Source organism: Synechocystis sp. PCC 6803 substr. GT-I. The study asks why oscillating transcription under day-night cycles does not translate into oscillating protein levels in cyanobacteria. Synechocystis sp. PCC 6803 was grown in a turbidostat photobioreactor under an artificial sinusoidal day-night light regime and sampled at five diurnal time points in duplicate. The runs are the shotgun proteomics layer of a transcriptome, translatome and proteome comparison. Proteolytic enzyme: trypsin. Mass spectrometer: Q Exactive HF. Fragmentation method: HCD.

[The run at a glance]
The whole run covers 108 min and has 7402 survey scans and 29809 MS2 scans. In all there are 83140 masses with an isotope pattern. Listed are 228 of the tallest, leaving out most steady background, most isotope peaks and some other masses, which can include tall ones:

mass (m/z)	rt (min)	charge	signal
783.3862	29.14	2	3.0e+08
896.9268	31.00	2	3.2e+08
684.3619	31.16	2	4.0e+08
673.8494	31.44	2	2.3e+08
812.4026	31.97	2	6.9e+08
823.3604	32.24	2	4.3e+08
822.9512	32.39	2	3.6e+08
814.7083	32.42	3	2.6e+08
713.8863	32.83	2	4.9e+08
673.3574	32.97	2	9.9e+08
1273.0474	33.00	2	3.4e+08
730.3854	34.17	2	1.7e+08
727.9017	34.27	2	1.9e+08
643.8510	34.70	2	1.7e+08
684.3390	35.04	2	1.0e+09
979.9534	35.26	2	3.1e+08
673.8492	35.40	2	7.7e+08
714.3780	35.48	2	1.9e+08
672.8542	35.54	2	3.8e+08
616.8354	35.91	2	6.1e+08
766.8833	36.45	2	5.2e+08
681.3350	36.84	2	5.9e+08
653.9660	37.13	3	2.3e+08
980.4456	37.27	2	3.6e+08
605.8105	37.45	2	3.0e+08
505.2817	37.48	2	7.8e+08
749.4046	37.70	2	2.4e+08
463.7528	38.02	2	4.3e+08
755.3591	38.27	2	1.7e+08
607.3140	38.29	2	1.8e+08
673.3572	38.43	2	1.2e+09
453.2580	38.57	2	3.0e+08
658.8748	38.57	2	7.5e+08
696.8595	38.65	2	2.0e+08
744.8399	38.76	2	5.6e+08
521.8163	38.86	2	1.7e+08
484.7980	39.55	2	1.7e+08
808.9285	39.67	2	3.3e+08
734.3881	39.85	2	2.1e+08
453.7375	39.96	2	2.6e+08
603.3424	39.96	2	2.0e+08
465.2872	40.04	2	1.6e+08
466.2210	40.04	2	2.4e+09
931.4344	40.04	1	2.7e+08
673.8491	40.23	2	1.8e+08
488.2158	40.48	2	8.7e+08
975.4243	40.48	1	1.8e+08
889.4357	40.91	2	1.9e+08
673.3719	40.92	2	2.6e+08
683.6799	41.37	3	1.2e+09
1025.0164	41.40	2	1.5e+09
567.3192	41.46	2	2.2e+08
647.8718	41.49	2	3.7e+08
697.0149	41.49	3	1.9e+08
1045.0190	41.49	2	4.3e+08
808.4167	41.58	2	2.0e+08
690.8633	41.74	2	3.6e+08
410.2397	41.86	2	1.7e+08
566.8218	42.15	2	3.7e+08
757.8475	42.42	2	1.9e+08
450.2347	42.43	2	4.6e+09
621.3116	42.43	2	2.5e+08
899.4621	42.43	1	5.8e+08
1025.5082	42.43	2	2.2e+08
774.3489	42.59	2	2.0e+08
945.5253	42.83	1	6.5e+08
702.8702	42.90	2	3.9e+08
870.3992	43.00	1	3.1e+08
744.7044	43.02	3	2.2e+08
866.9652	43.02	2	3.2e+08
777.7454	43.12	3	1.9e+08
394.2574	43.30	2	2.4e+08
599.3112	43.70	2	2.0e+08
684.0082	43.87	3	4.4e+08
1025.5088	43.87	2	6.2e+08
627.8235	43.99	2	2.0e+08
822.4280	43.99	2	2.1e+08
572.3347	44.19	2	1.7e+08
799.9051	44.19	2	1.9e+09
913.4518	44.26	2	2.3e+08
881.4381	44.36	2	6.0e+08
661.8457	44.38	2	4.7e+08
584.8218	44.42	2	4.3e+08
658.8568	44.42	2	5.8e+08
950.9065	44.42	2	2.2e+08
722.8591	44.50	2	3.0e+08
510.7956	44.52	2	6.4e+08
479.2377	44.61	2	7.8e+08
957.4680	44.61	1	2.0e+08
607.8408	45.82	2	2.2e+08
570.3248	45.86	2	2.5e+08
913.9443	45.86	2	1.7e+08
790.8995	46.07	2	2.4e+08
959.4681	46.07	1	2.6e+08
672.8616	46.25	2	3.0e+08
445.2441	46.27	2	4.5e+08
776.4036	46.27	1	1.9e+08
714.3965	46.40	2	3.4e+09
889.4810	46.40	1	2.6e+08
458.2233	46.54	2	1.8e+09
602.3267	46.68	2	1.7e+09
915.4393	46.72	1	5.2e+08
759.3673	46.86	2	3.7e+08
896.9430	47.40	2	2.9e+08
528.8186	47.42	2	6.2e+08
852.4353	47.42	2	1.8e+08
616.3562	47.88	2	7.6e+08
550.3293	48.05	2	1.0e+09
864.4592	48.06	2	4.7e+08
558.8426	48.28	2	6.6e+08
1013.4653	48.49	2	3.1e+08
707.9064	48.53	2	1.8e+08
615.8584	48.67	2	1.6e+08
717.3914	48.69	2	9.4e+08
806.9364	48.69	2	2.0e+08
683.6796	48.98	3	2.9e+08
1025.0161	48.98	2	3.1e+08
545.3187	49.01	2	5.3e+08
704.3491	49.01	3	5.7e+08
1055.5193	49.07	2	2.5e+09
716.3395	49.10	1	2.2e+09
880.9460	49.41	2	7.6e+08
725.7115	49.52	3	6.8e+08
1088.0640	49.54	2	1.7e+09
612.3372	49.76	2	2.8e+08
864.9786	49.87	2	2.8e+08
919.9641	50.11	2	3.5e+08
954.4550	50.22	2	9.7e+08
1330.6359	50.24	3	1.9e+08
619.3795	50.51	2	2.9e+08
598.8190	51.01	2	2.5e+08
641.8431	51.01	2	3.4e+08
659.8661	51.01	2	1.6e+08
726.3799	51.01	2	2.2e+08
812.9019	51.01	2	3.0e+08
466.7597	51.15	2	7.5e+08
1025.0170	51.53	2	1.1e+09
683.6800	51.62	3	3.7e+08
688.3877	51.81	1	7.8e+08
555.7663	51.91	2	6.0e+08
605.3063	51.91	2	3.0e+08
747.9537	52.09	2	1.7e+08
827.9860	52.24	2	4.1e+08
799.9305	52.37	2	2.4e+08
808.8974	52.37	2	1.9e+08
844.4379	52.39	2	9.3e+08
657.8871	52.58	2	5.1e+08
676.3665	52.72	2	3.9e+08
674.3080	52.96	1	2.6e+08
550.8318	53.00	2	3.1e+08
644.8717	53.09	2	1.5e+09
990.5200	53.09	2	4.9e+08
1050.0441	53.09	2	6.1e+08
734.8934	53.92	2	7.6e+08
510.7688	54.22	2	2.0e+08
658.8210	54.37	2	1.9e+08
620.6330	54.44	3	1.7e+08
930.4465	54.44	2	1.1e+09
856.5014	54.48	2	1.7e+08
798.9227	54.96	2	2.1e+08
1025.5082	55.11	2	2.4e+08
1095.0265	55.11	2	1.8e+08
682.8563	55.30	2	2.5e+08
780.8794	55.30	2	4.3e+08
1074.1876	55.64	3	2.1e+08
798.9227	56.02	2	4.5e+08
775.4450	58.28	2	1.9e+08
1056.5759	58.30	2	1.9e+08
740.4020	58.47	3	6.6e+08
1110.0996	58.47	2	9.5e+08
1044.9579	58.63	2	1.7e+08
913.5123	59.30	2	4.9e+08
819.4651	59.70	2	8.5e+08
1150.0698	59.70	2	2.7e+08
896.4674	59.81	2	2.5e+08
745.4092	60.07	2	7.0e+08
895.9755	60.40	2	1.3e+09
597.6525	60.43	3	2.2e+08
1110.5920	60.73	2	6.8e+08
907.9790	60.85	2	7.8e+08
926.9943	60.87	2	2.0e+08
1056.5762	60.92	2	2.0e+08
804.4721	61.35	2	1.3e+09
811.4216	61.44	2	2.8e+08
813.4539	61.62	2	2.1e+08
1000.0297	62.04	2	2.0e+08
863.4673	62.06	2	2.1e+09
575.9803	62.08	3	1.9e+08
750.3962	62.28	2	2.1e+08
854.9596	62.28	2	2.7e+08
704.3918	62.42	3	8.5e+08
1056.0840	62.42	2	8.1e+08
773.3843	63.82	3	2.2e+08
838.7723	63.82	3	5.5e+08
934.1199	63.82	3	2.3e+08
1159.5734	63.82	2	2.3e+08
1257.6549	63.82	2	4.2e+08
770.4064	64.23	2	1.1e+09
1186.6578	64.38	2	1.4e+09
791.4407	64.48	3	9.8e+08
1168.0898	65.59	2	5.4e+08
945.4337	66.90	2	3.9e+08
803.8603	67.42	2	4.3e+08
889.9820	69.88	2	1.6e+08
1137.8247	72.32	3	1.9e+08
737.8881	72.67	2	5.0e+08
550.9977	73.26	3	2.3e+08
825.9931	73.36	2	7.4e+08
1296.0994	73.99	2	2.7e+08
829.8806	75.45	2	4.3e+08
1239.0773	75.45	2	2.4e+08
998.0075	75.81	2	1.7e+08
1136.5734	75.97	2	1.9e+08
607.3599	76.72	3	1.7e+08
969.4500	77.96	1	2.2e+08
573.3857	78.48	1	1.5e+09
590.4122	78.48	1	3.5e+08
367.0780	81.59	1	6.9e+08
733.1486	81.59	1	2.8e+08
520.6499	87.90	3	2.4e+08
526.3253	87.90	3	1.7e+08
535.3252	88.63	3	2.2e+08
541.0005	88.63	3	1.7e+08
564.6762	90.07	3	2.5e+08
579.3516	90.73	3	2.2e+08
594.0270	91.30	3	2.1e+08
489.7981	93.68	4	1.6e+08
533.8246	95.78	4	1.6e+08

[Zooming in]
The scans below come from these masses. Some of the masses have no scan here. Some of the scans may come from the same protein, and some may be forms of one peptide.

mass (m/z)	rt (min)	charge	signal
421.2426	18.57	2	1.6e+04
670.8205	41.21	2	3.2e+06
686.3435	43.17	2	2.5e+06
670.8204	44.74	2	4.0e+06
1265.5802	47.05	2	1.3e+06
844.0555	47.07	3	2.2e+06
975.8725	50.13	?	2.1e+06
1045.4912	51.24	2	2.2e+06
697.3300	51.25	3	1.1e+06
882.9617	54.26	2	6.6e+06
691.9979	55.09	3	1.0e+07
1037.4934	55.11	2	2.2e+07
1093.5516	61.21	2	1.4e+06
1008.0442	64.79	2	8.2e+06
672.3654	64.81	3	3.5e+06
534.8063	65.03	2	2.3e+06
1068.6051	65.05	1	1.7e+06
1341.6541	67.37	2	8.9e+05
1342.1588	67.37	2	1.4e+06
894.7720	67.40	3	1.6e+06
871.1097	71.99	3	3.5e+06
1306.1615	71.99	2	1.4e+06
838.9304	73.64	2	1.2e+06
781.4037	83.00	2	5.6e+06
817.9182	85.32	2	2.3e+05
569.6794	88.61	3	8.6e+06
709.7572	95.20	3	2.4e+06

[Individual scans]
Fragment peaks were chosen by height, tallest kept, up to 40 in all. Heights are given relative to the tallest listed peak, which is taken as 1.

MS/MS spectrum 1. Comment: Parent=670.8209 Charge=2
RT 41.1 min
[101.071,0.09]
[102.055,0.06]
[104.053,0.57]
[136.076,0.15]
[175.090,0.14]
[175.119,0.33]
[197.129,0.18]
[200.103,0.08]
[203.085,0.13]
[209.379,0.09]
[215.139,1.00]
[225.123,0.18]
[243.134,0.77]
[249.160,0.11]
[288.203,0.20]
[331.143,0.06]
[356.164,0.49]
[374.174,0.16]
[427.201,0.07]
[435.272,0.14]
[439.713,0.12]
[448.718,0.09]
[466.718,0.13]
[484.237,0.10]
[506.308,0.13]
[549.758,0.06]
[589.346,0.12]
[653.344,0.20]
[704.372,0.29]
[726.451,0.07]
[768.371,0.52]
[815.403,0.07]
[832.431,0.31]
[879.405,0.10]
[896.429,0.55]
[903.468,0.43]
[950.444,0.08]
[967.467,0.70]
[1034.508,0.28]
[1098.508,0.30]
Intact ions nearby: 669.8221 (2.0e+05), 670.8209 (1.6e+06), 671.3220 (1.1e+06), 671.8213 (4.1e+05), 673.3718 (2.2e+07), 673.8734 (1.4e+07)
Call: ELMAQDM[+15.9949]AFIR (99%)
Source protein: GDP-mannose 4,6-dehydratase (rfbD, P72586)
Fragment assignments:
- 101.071: immonium Q
- 102.055: a1
- 104.053: immonium M
- 175.090: int MA-CO
- 175.119: y1
- 200.103: int AQ
- 203.085: int MA
- 215.139: a2
- 225.123: b2-H2O
- 243.134: b2
- 288.203: y2
- 331.143: int MAQ
- 356.164: b3-H2O
- 374.174: b3
- 427.201: b4-H2O
- 435.272: y3
- 439.713: y7-H2O²⁺
- 448.718: y7²⁺
- 484.237: y8²⁺
- 506.308: y4
- 549.758: y9²⁺
- 589.346: y5-CH4SO
- 653.344: y5
- 704.372: y6-CH4SO
- 768.371: y6
- 832.431: y7-CH4SO
- 879.405: y7-NH3
- 896.429: y7
- 903.468: y8-CH4SO
- 950.444: y8-NH3
- 967.467: y8
- 1034.508: y9-CH4SO
- 1098.508: y9

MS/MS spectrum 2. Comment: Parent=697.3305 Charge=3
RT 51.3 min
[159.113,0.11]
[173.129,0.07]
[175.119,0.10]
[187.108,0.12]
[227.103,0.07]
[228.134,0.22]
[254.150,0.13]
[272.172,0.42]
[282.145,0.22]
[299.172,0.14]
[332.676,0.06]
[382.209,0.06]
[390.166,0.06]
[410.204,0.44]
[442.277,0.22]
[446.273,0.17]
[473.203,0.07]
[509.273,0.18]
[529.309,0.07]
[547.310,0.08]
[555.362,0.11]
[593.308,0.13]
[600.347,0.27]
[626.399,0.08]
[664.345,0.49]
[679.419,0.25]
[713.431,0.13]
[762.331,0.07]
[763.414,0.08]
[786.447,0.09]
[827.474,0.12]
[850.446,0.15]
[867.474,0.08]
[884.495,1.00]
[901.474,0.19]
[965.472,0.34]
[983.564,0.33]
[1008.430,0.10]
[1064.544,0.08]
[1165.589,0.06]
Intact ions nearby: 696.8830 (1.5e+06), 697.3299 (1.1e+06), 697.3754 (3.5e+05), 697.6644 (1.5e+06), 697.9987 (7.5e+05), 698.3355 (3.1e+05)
Call: VSFDSPEYTVDSVAM[+15.9949]GTLR (99%)
Source protein: GDP-mannose 4,6-dehydratase (rfbD, P72586)
Fragment assignments:
- 159.113: a2
- 175.119: y1
- 187.108: b2
- 332.676: y6²⁺
- 382.209: y7²⁺
- 390.166: int PEY
- 446.273: y4
- 529.309: y5-CH4SO
- 593.308: y5
- 600.347: y6-CH4SO
- 664.345: y6
- 762.331: b7
- 763.414: y7
- 786.447: y8-CH4SO
- 850.446: y8
- 901.474: y9-CH4SO
- 965.472: y9
- 1008.430: b9-H2O
- 1064.544: y10
- 1165.589: y11

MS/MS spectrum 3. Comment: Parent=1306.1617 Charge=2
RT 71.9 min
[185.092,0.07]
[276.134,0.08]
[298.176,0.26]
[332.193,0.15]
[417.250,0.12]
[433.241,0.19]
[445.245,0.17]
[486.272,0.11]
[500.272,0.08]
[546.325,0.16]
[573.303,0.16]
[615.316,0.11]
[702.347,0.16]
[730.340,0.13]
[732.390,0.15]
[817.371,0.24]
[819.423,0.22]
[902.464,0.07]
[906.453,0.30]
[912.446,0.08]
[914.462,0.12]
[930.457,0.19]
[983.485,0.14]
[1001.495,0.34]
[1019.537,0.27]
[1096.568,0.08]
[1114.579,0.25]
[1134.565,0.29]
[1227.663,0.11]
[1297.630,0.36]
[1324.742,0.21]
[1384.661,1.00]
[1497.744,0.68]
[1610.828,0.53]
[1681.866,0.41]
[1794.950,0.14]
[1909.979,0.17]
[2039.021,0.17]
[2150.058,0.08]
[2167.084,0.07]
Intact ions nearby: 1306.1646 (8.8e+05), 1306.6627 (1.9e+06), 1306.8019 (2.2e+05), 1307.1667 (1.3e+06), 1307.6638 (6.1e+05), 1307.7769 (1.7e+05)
Call: SPLFQEDLALLSYDLSSGELTGQK (99%)
Source protein: Glutamine-dependent NAD(+) synthetase (nadE, P74292)
Fragment assignments:
- 185.092: b2
- 276.134: int FQ
- 298.176: b3
- 332.193: y3
- 417.250: a4
- 433.241: y4
- 445.245: b4
- 486.272: int PLFQ
- 546.325: y5
- 573.303: b5
- 615.316: int PLFQE
- 702.347: b6
- 730.340: int PLFQED
- 732.390: y7
- 817.371: b7
- 819.423: y8
- 902.464: a8
- 906.453: y9
- 912.446: b8-H2O
- 930.457: b8
- 983.485: b9-H2O
- 1001.495: b9
- 1019.537: y10
- 1096.568: b10-H2O
- 1114.579: b10
- 1134.565: y11
- 1227.663: b11
- 1297.630: y12
- 1384.661: y13
- 1497.744: y14
- 1610.828: y15
- 1681.866: y16
- 1794.950: y17
- 1909.979: y18
- 2039.021: y19
- 2150.058: y20-NH3
- 2167.084: y20

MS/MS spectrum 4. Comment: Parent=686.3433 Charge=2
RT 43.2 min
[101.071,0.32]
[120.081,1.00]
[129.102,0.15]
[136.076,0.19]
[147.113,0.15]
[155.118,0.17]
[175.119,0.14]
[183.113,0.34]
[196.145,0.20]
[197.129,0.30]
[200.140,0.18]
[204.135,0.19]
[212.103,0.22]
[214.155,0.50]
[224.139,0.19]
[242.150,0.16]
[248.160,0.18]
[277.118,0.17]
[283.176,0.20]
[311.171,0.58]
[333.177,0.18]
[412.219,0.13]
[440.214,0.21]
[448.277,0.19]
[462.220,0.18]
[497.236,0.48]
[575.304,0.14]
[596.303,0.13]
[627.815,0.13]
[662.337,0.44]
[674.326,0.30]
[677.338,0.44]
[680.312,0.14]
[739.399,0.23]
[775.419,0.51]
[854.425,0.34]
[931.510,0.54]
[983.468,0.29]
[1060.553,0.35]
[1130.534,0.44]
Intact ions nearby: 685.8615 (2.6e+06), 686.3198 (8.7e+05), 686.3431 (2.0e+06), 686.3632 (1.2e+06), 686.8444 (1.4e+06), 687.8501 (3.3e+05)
Call: QLFEDYQSLTK (99%)
Source protein: Slr1915 protein (slr1915, P73113)
Fragment assignments:
- 101.071: a1
- 120.081: immonium F
- 129.102: y1-H2O
- 136.076: immonium Y
- 147.113: y1
- 214.155: a2
- 224.139: b2-H2O
- 242.150: b2
- 248.160: y2
- 277.118: int FE
- 448.277: y4
- 677.338: precursor-H2O²⁺
- 739.399: y6
- 854.425: y7
- 983.468: y8
- 1130.534: y9

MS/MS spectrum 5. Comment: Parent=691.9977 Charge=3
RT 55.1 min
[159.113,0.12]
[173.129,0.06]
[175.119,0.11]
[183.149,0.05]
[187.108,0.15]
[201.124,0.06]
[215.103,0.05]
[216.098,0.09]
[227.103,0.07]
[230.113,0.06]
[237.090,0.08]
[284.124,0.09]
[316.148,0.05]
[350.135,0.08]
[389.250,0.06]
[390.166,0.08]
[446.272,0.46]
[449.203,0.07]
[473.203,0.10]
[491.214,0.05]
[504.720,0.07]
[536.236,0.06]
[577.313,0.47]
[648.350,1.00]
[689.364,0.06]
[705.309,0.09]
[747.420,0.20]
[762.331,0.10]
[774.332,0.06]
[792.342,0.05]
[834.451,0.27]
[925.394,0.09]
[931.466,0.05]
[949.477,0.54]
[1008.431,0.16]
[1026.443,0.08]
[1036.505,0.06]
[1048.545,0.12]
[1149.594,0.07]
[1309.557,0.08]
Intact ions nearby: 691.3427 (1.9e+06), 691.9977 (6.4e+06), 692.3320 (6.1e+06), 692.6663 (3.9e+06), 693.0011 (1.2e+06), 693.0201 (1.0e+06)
Compared with scan 2, the neutral mass is about 16.00 Da lighter. Shared peaks include scan 2's b2, b7, y1 and y4. Shifted by that mass: that scan's y5 to 577.313, y6 to 648.350, y7 to 747.420, y8 to 834.451, y9 to 949.477.
Call: VSFDSPEYTVDSVAMGTLR (99%)
Source protein: GDP-mannose 4,6-dehydratase (rfbD, P72586)
Fragment assignments:
- 159.113: a2
- 173.129: int TV-CO
- 175.119: y1
- 187.108: b2
- 201.124: int TV
- 215.103: int VD
- 227.103: int PE
- 350.135: int SFD
- 389.250: y3
- 390.166: int PEY
- 446.272: y4
- 449.203: b4
- 491.214: int PEYT
- 536.236: b5
- 577.313: y5
- 648.350: y6
- 705.309: int PEYTVD
- 747.420: y7
- 762.331: b7
- 834.451: y8
- 925.394: b8
- 931.466: y9-H2O
- 949.477: y9
- 1008.431: b9-H2O
- 1026.443: b9
- 1048.545: y10
- 1149.594: y11
- 1309.557: b12-H2O

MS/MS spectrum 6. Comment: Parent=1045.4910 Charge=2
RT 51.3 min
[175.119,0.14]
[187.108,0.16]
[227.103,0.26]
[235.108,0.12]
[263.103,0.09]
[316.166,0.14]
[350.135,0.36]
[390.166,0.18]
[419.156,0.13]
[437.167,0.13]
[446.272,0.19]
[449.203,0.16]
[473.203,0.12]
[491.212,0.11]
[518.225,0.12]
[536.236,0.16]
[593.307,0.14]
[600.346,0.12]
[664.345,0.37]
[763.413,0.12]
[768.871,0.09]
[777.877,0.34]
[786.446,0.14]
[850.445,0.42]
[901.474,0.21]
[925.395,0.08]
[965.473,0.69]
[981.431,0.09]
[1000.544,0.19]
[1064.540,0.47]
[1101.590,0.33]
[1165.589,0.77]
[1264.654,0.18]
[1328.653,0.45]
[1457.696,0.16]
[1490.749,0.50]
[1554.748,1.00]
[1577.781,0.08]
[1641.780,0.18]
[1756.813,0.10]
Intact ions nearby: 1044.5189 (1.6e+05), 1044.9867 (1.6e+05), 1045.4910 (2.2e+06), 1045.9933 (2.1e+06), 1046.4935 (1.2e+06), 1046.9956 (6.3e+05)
Same neutral mass as scan 2, in a different charge state and at about the same time. Shared peaks include that scan's y4, y5, y6, y7, y8, y9, y10 and y11.
Call: VSFDSPEYTVDSVAM[+15.9949]GTLR (99%)
Source protein: GDP-mannose 4,6-dehydratase (rfbD, P72586)
Fragment assignments:
- 175.119: y1
- 187.108: b2
- 227.103: int PE
- 235.108: int SF
- 263.103: int FD
- 316.166: b3-H2O
- 350.135: int SFD
- 390.166: int PEY
- 437.167: int SFDS
- 446.272: y4
- 449.203: b4
- 491.212: int PEYT
- 518.225: b5-H2O
- 536.236: b5
- 593.307: y5
- 600.346: y6-CH4SO
- 664.345: y6
- 763.413: y7
- 768.871: y14-H2O²⁺
- 777.877: y14²⁺
- 786.446: y8-CH4SO
- 850.445: y8
- 901.474: y9-CH4SO
- 925.395: b8
- 965.473: y9
- 1000.544: y10-CH4SO
- 1064.540: y10
- 1101.590: y11-CH4SO
- 1165.589: y11
- 1264.654: y12-CH4SO
- 1328.653: y12
- 1457.696: y13
- 1490.749: y14-CH4SO
- 1554.748: y14
- 1577.781: y15-CH4SO
- 1641.780: y15
- 1756.813: y16

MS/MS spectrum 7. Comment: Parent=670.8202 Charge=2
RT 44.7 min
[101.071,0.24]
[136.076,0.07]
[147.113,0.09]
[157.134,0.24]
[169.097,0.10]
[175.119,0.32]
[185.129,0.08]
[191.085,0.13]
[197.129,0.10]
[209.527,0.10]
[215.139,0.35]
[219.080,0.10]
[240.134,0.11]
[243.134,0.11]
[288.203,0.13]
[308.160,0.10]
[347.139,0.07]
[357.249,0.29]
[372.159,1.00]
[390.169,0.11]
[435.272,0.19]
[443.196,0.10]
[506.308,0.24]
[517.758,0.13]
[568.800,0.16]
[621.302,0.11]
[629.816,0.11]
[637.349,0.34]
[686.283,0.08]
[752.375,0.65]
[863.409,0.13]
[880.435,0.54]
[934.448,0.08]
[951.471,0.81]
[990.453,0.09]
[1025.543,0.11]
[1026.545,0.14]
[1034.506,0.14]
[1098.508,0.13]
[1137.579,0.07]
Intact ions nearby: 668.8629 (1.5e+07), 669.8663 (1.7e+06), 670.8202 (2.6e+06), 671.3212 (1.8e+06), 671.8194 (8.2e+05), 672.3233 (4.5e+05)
Same precursor as scan 1, but 4 min later. A modification may sit on another residue here, which would move the fragments between the two sites. Shared peaks include scan 1's b2, y1, y2, y3, y4 and y9.
Call: ELM[+15.9949]AQDMAFIR (99%)
Source protein: GDP-mannose 4,6-dehydratase (rfbD, P72586)
Fragment assignments:
- 101.071: immonium Q
- 175.119: y1
- 191.085: int M[+15.9949]A-CO
- 215.139: a2
- 219.080: int M[+15.9949]A
- 243.134: b2
- 288.203: y2
- 347.139: int M[+15.9949]AQ
- 372.159: b3-H2O
- 390.169: b3
- 435.272: y3
- 443.196: b4-H2O
- 506.308: y4
- 637.349: y5
- 686.283: b6-H2O
- 752.375: y6
- 863.409: y7-NH3
- 880.435: y7
- 934.448: y8-NH3
- 951.471: y8
- 1034.506: y9-CH4SO
- 1098.508: y9

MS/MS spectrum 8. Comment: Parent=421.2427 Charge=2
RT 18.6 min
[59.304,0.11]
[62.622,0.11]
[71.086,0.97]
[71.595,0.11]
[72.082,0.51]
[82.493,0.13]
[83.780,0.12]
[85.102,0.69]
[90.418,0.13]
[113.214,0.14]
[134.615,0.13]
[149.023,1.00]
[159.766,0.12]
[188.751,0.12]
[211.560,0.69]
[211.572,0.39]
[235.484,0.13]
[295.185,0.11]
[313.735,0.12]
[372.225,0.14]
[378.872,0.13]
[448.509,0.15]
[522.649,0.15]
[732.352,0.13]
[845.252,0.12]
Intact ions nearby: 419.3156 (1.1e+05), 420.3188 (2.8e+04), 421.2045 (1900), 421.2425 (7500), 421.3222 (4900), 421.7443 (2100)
Call: not identified

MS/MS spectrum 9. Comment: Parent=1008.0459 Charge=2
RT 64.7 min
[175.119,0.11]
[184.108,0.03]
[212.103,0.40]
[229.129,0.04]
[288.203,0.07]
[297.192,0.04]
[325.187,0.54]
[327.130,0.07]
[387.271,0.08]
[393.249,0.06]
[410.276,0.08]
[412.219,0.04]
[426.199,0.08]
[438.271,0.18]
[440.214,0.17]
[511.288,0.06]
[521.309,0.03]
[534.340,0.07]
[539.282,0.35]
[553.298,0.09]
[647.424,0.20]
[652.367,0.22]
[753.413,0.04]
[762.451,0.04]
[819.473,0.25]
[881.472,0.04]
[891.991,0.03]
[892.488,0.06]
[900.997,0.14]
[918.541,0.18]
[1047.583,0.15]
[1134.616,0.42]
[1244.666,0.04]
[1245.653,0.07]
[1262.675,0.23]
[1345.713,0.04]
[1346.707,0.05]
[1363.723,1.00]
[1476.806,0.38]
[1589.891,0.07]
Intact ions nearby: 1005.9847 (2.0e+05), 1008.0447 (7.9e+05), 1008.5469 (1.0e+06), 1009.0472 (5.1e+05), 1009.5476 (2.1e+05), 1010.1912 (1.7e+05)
Call: VDPNLITQSEVGDLFVIR (99%)
Source protein: Carbonic anhydrase (ccaA, Q54735)
Fragment assignments:
- 175.119: y1
- 184.108: int PN-CO
- 212.103: int PN
- 288.203: y2
- 325.187: int PNL
- 327.130: int DPN
- 387.271: y3
- 426.199: b4
- 438.271: int PNLI
- 440.214: int DPNL
- 511.288: a5
- 534.340: y4
- 539.282: b5
- 647.424: y5
- 652.367: b6
- 753.413: b7
- 762.451: y6
- 819.473: y7
- 881.472: b8
- 891.991: y16-H2O²⁺
- 892.488: y16-NH3²⁺
- 900.997: y16²⁺
- 918.541: y8
- 1047.583: y9
- 1134.616: y10
- 1244.666: y11-H2O
- 1245.653: y11-NH3
- 1262.675: y11
- 1345.713: y12-H2O
- 1346.707: y12-NH3
- 1363.723: y12
- 1476.806: y13
- 1589.891: y14

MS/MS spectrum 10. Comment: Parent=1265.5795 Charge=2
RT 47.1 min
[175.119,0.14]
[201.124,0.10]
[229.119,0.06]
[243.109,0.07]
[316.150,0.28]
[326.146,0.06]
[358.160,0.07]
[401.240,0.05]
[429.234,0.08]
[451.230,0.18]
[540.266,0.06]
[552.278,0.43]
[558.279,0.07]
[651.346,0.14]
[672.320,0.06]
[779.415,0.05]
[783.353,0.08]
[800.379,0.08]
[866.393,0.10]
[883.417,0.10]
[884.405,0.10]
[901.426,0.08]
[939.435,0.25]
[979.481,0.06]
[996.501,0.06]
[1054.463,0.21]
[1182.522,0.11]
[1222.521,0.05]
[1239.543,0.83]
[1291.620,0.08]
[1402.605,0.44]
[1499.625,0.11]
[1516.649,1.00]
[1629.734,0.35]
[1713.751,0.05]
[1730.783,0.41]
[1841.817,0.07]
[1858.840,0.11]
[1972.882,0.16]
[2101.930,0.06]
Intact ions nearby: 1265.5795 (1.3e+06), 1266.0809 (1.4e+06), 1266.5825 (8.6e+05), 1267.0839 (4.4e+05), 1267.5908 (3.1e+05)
Call: SIDLENQTINYGQDC[+57.0215]QVTFER (99%)
Source protein: Uncharacterized protein ssr3402 (ssr3402, P73836)
Fragment assignments:
- 175.119: y1
- 201.124: b2
- 229.119: int ID
- 243.109: int NQ
- 316.150: b3
- 358.160: int DLE
- 401.240: a4
- 429.234: b4
- 451.230: y3
- 540.266: b5-H2O
- 552.278: y4
- 558.279: b5
- 651.346: y5
- 672.320: b6
- 783.353: b7-NH3
- 800.379: b7
- 883.417: b8-H2O
- 884.405: b8-NH3
- 901.426: b8
- 939.435: y7
- 996.501: b9-H2O
- 1054.463: y8
- 1182.522: y9
- 1222.521: y10-NH3
- 1239.543: y10
- 1291.620: b11
- 1402.605: y11
- 1499.625: y12-NH3
- 1516.649: y12
- 1629.734: y13
- 1713.751: y14-NH3
- 1730.783: y14
- 1841.817: y15-NH3
- 1858.840: y15
- 1972.882: y16
- 2101.930: y17

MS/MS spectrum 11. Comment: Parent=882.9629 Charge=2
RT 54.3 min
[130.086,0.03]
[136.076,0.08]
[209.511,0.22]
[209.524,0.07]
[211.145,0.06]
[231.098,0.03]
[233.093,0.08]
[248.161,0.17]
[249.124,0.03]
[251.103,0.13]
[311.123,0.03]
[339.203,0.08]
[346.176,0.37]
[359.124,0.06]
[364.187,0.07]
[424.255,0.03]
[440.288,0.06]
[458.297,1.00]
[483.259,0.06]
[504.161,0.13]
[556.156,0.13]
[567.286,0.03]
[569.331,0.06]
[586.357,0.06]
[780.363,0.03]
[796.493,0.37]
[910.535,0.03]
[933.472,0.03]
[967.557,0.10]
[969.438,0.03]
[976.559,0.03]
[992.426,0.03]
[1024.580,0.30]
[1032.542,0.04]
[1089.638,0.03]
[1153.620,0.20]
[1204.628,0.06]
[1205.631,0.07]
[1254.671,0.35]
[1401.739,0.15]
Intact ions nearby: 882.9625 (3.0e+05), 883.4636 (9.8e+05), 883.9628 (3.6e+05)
Call: YSLFTEGGNPLQPLTK (99%)
Source protein: Sll0148 protein (sll0148, P74453)
Fragment assignments:
- 130.086: y1-NH3
- 136.076: immonium Y
- 211.145: int PL
- 231.098: int TE
- 233.093: b2-H2O
- 248.161: y2
- 249.124: int FT
- 251.103: b2
- 339.203: int PLQ
- 346.176: b3-H2O
- 364.187: b3
- 440.288: y4-H2O
- 458.297: y4
- 569.331: y5-NH3
- 586.357: y5
- 780.363: b7-H2O
- 796.493: y7
- 910.535: y8
- 967.557: y9
- 969.438: b9
- 1024.580: y10
- 1153.620: y11
- 1254.671: y12
- 1401.739: y13

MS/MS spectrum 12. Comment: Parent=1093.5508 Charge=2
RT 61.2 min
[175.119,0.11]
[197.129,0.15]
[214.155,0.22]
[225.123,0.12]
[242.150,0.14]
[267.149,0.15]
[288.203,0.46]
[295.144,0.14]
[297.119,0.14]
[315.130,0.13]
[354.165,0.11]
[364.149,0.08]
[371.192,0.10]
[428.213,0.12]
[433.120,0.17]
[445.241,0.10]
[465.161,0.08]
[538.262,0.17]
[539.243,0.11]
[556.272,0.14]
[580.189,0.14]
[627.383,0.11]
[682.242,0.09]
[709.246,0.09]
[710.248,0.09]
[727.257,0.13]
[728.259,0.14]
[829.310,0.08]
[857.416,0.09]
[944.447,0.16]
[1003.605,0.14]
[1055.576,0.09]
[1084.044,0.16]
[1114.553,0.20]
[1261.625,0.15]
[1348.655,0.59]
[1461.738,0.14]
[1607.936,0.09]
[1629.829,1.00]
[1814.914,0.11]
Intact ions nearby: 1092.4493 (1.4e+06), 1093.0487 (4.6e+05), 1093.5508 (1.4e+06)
Call: QIEGQPAISFGLSSFGYDIR via the M+1 peak (99%)
Source protein: Sll1258 protein (sll1258, P74073)
Fragment assignments:
- 175.119: y1
- 214.155: a2
- 225.123: b2-NH3
- 242.150: b2
- 288.203: y2
- 297.119: int EGQ-H2O
- 315.130: int EGQ
- 354.165: b3-NH3
- 371.192: b3
- 428.213: b4
- 538.262: b5-H2O
- 539.243: b5-NH3
- 556.272: b5
- 857.416: y7
- 944.447: y8
- 1084.044: precursor-H2O²⁺
- 1114.553: y10
- 1261.625: y11
- 1348.655: y12
- 1461.738: y13
- 1629.829: y15
- 1814.914: y17

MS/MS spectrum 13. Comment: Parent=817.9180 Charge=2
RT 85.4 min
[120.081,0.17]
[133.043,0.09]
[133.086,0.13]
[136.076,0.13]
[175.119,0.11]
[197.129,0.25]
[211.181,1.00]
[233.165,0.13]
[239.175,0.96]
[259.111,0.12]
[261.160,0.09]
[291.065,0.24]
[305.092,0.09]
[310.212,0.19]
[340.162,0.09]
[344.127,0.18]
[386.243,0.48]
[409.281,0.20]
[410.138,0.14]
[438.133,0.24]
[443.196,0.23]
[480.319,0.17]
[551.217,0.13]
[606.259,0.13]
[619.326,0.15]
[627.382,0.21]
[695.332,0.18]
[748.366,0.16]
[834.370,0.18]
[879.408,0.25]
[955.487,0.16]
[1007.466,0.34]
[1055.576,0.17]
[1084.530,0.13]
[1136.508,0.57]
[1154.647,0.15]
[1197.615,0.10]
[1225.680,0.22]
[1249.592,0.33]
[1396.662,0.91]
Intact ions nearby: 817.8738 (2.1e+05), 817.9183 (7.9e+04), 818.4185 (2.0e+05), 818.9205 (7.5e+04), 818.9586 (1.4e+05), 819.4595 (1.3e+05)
Call: [+26.0157]-VIFIEQMEALMER (80%); other (20%)
Source protein: Slr1915 protein (slr1915, P73113), if the peptide is right
Fragment assignments:
- 120.081: immonium F
- 175.119: y1
- 211.181: a2
- 233.165: int IF-CO
- 239.175: b2
- 261.160: int IF
- 386.243: b3
- 619.326: y5
- 748.366: y6
- 879.408: y7
- 1007.466: y8
- 1136.508: y9
- 1249.592: y10
- 1396.662: y11

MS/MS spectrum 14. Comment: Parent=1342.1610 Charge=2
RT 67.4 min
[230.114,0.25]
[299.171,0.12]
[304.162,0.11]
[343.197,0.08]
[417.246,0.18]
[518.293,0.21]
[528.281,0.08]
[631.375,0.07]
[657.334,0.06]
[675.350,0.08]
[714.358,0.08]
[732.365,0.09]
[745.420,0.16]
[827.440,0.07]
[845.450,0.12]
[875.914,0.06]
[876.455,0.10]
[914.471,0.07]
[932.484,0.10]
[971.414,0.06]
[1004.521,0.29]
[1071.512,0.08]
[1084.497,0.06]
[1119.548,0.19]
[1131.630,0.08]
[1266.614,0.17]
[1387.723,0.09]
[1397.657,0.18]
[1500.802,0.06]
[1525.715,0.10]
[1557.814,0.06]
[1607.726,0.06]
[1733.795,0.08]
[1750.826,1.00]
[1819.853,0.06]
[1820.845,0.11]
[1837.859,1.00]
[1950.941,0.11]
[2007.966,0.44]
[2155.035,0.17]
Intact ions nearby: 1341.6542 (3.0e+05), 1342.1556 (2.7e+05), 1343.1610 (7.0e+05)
Call: TQLGQFGISPQQMFDQMNLTLER via the M+1 peak (99%)
Source protein: Slr1915 protein (slr1915, P73113)
Fragment assignments:
- 230.114: b2
- 299.171: int QLG
- 304.162: y2
- 343.197: b3
- 417.246: y3
- 518.293: y4
- 528.281: b5
- 631.375: y5
- 657.334: b6-H2O
- 675.350: b6
- 714.358: b7-H2O
- 732.365: b7
- 745.420: y6
- 827.440: b8-H2O
- 845.450: b8
- 875.914: y14²⁺
- 876.455: y7
- 914.471: b9-H2O
- 932.484: b9
- 1004.521: y8
- 1119.548: y9
- 1266.614: y10
- 1397.657: y11
- 1525.715: y12
- 1733.795: y14-NH3
- 1750.826: y14
- 1819.853: y15-H2O
- 1820.845: y15-NH3
- 1837.859: y15
- 1950.941: y16
- 2007.966: y17
- 2155.035: y18

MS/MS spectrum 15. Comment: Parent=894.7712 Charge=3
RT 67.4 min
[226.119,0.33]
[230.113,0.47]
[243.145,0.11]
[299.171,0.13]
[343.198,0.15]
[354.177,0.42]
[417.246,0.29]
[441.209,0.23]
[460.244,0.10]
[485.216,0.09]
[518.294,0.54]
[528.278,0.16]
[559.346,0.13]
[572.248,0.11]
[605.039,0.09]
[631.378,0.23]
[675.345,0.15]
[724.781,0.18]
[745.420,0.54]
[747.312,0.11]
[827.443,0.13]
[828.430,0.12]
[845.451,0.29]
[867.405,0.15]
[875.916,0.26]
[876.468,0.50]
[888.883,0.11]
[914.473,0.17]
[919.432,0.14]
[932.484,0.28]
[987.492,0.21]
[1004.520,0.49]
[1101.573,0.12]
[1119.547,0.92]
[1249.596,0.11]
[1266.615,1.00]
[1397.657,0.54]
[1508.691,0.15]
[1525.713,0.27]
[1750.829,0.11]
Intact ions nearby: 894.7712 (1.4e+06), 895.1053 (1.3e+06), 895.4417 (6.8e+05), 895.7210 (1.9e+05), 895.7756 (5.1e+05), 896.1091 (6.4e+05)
Call: TQLGQFGISPQQMFDQMNLTLER (99%)
Source protein: Slr1915 protein (slr1915, P73113)
Fragment assignments:
- 226.119: int PQ
- 230.113: b2
- 299.171: int QLG
- 343.198: b3
- 354.177: int PQQ
- 417.246: y3
- 441.209: int SPQQ
- 485.216: int PQQM
- 518.294: y4
- 528.278: b5
- 631.378: y5
- 675.345: b6
- 745.420: y6
- 747.312: int PQQMFD
- 827.443: b8-H2O
- 828.430: b8-NH3
- 845.451: b8
- 867.405: y14-NH3²⁺
- 875.916: y14²⁺
- 876.468: y7
- 914.473: b9-H2O
- 919.432: y15²⁺
- 932.484: b9
- 987.492: y8-NH3
- 1004.520: y8
- 1119.547: y9
- 1249.596: y10-NH3
- 1266.615: y10
- 1397.657: y11
- 1508.691: y12-NH3
- 1525.713: y12
- 1750.829: y14

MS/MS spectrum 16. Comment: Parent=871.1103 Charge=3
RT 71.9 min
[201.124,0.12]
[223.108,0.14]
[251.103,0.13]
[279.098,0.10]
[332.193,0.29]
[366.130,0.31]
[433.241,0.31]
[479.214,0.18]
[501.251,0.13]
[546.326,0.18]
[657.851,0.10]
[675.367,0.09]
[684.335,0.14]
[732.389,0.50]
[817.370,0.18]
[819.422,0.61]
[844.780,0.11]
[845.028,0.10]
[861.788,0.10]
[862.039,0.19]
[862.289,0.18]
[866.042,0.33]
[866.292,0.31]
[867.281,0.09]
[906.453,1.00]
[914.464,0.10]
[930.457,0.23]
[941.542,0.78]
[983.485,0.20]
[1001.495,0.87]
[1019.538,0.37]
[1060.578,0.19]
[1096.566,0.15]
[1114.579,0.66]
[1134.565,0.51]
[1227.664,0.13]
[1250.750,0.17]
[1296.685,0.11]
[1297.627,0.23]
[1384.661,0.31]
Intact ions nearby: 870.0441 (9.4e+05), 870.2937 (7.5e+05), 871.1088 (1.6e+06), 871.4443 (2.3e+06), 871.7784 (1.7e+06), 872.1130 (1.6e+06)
Same neutral mass as scan 3, at another charge and at about the same time. Shared peaks include scan 3's y5, y7, y8, y9, y10, y11, y12 and y13.
Call: SPLFQEDLALLSYDLSSGELTGQK (98%)
Source protein: Glutamine-dependent NAD(+) synthetase (nadE, P74292)
Fragment assignments:
- 201.124: int LS
- 223.108: int SY-CO
- 251.103: int SY
- 279.098: int YD
- 332.193: y3
- 366.130: int SYD
- 433.241: y4
- 479.214: int LSYD
- 546.326: y5
- 675.367: y6
- 684.335: b6-H2O
- 732.389: y7
- 817.370: b7
- 819.422: y8
- 906.453: y9
- 930.457: b8
- 983.485: b9-H2O
- 1001.495: b9
- 1019.538: y10
- 1096.566: b10-H2O
- 1114.579: b10
- 1134.565: y11
- 1227.664: b11
- 1296.685: b12-H2O
- 1297.627: y12
- 1384.661: y13

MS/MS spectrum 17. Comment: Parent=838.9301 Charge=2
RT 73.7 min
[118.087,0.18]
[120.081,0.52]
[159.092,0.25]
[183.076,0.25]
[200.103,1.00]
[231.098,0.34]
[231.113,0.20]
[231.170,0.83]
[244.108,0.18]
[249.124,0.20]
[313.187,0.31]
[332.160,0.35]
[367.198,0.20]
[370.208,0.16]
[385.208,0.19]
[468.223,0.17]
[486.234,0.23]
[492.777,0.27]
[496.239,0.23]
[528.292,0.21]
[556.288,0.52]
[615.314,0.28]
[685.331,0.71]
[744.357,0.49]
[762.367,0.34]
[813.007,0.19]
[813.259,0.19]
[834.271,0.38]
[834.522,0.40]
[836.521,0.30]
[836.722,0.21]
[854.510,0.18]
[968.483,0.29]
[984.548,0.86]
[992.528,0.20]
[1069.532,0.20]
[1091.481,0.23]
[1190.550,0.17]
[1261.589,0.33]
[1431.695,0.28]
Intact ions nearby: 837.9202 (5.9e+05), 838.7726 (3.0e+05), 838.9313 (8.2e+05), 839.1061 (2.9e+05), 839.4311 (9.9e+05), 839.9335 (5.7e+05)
Call: AQLGWEPSVTFTELV (99%)
Source protein: GDP-mannose 4,6-dehydratase (rfbD, P72586)
Fragment assignments:
- 118.087: y1
- 120.081: immonium F
- 159.092: immonium W
- 183.076: b2-NH3
- 200.103: b2
- 231.098: int TE
- 231.113: int TF-H2O
- 231.170: y2
- 244.108: int GW
- 249.124: int TF
- 313.187: b3
- 370.208: b4
- 385.208: int PSVT
- 486.234: int LGWE
- 528.292: a5
- 556.288: b5
- 685.331: b6
- 968.483: b9
- 992.528: y9
- 1069.532: b10

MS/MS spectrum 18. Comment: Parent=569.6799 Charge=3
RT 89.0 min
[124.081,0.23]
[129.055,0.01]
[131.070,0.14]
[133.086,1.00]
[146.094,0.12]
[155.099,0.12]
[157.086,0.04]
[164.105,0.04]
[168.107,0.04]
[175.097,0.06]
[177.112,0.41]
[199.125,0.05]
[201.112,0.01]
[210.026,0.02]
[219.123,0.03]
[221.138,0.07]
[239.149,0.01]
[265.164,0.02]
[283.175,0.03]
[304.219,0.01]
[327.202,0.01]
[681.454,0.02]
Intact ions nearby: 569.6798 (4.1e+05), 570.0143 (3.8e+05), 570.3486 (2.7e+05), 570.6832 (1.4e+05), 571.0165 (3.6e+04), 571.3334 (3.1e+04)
Call: not identified

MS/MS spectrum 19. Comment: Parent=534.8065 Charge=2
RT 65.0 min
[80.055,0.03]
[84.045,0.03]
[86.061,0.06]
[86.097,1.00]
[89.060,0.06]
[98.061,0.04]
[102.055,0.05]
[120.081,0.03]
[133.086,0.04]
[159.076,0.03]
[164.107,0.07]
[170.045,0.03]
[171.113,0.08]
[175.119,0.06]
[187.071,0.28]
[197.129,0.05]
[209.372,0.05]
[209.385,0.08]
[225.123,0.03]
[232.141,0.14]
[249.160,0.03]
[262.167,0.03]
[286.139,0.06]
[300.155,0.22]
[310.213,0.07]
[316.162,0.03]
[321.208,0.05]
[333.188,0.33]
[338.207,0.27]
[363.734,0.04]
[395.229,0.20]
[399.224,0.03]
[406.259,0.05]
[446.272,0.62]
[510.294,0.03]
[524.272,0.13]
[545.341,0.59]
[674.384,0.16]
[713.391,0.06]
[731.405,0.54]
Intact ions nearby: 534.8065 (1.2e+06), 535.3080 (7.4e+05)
Call: [-17.0265]-QLLGEVLTGR (99%)
Source protein: Sll0148 protein (sll0148, P74453)
Fragment assignments:
- 84.045: a1
- 86.097: immonium L/I
- 102.055: immonium E
- 159.076: int TG
- 171.113: int LG
- 175.119: y1
- 187.071: int GE
- 197.129: a2
- 225.123: b2
- 232.141: y2
- 286.139: int GEV
- 300.155: int LGE
- 310.213: a3
- 316.162: y3-NH3
- 333.188: y3
- 338.207: b3
- 395.229: b4
- 399.224: int LGEV
- 446.272: y4
- 524.272: b5
- 545.341: y5
- 674.384: y6
- 713.391: y7-H2O
- 731.405: y7

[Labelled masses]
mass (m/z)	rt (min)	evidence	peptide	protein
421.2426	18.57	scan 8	unassigned	-
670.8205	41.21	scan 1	ELMAQDM[+15.9949]AFIR	rfbD
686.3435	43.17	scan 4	QLFEDYQSLTK	Slr1915 protein (P73113)
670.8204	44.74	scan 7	ELM[+15.9949]AQDMAFIR	rfbD
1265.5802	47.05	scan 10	SIDLENQTINYGQDC[+57.0215]QVTFER	ssr3402
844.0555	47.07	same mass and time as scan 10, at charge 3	SIDLENQTINYGQDC[+57.0215]QVTFER	ssr3402
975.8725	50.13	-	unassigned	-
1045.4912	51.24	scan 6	VSFDSPEYTVDSVAM[+15.9949]GTLR	rfbD
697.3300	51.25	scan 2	VSFDSPEYTVDSVAM[+15.9949]GTLR	rfbD
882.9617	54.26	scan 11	YSLFTEGGNPLQPLTK	Sll0148 protein (P74453)
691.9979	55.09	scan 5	VSFDSPEYTVDSVAMGTLR	rfbD
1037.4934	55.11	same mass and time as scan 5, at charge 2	VSFDSPEYTVDSVAMGTLR	rfbD
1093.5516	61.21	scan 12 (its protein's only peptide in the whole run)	QIEGQPAISFGLSSFGYDIR via the M+1 peak	Sll1258 protein (P74073) (rests on one peptide)
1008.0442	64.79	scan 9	VDPNLITQSEVGDLFVIR	ccaA
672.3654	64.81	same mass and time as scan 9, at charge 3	VDPNLITQSEVGDLFVIR	ccaA
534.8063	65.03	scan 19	[-17.0265]-QLLGEVLTGR	Sll0148 protein (P74453)
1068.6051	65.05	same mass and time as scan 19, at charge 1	[-17.0265]-QLLGEVLTGR	Sll0148 protein (P74453)
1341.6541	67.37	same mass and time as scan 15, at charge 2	TQLGQFGISPQQMFDQMNLTLER	Slr1915 protein (P73113)
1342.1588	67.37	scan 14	TQLGQFGISPQQMFDQMNLTLER via the M+1 peak	Slr1915 protein (P73113)
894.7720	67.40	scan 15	TQLGQFGISPQQMFDQMNLTLER	Slr1915 protein (P73113)
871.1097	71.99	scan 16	SPLFQEDLALLSYDLSSGELTGQK	nadE
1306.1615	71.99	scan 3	SPLFQEDLALLSYDLSSGELTGQK	nadE
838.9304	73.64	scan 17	AQLGWEPSVTFTELV	rfbD
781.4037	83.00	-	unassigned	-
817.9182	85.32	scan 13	[+26.0157]-VIFIEQMEALMER (uncertain)	Slr1915 protein (P73113), if the peptide is right
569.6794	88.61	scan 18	unassigned	-
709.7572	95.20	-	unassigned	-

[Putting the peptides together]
- Scans 1, 2, 5, 6, 7 and 17: 3 peptides of GDP-mannose 4,6-dehydratase (rfbD, P72586). These scans cover residues 96-114, 306-320 and 344-354 of its 362 residues.
- Scans 4, 14 and 15: 2 peptides of Slr1915 protein (slr1915, P73113). These scans cover residues 15-25 and 76-98 of its 104 residues. Scan 13 may belong here too.
- Scans 11 and 19: 2 peptides of Sll0148 protein (sll0148, P74453). These scans cover residues 68-77 and 470-485 of its 735 residues.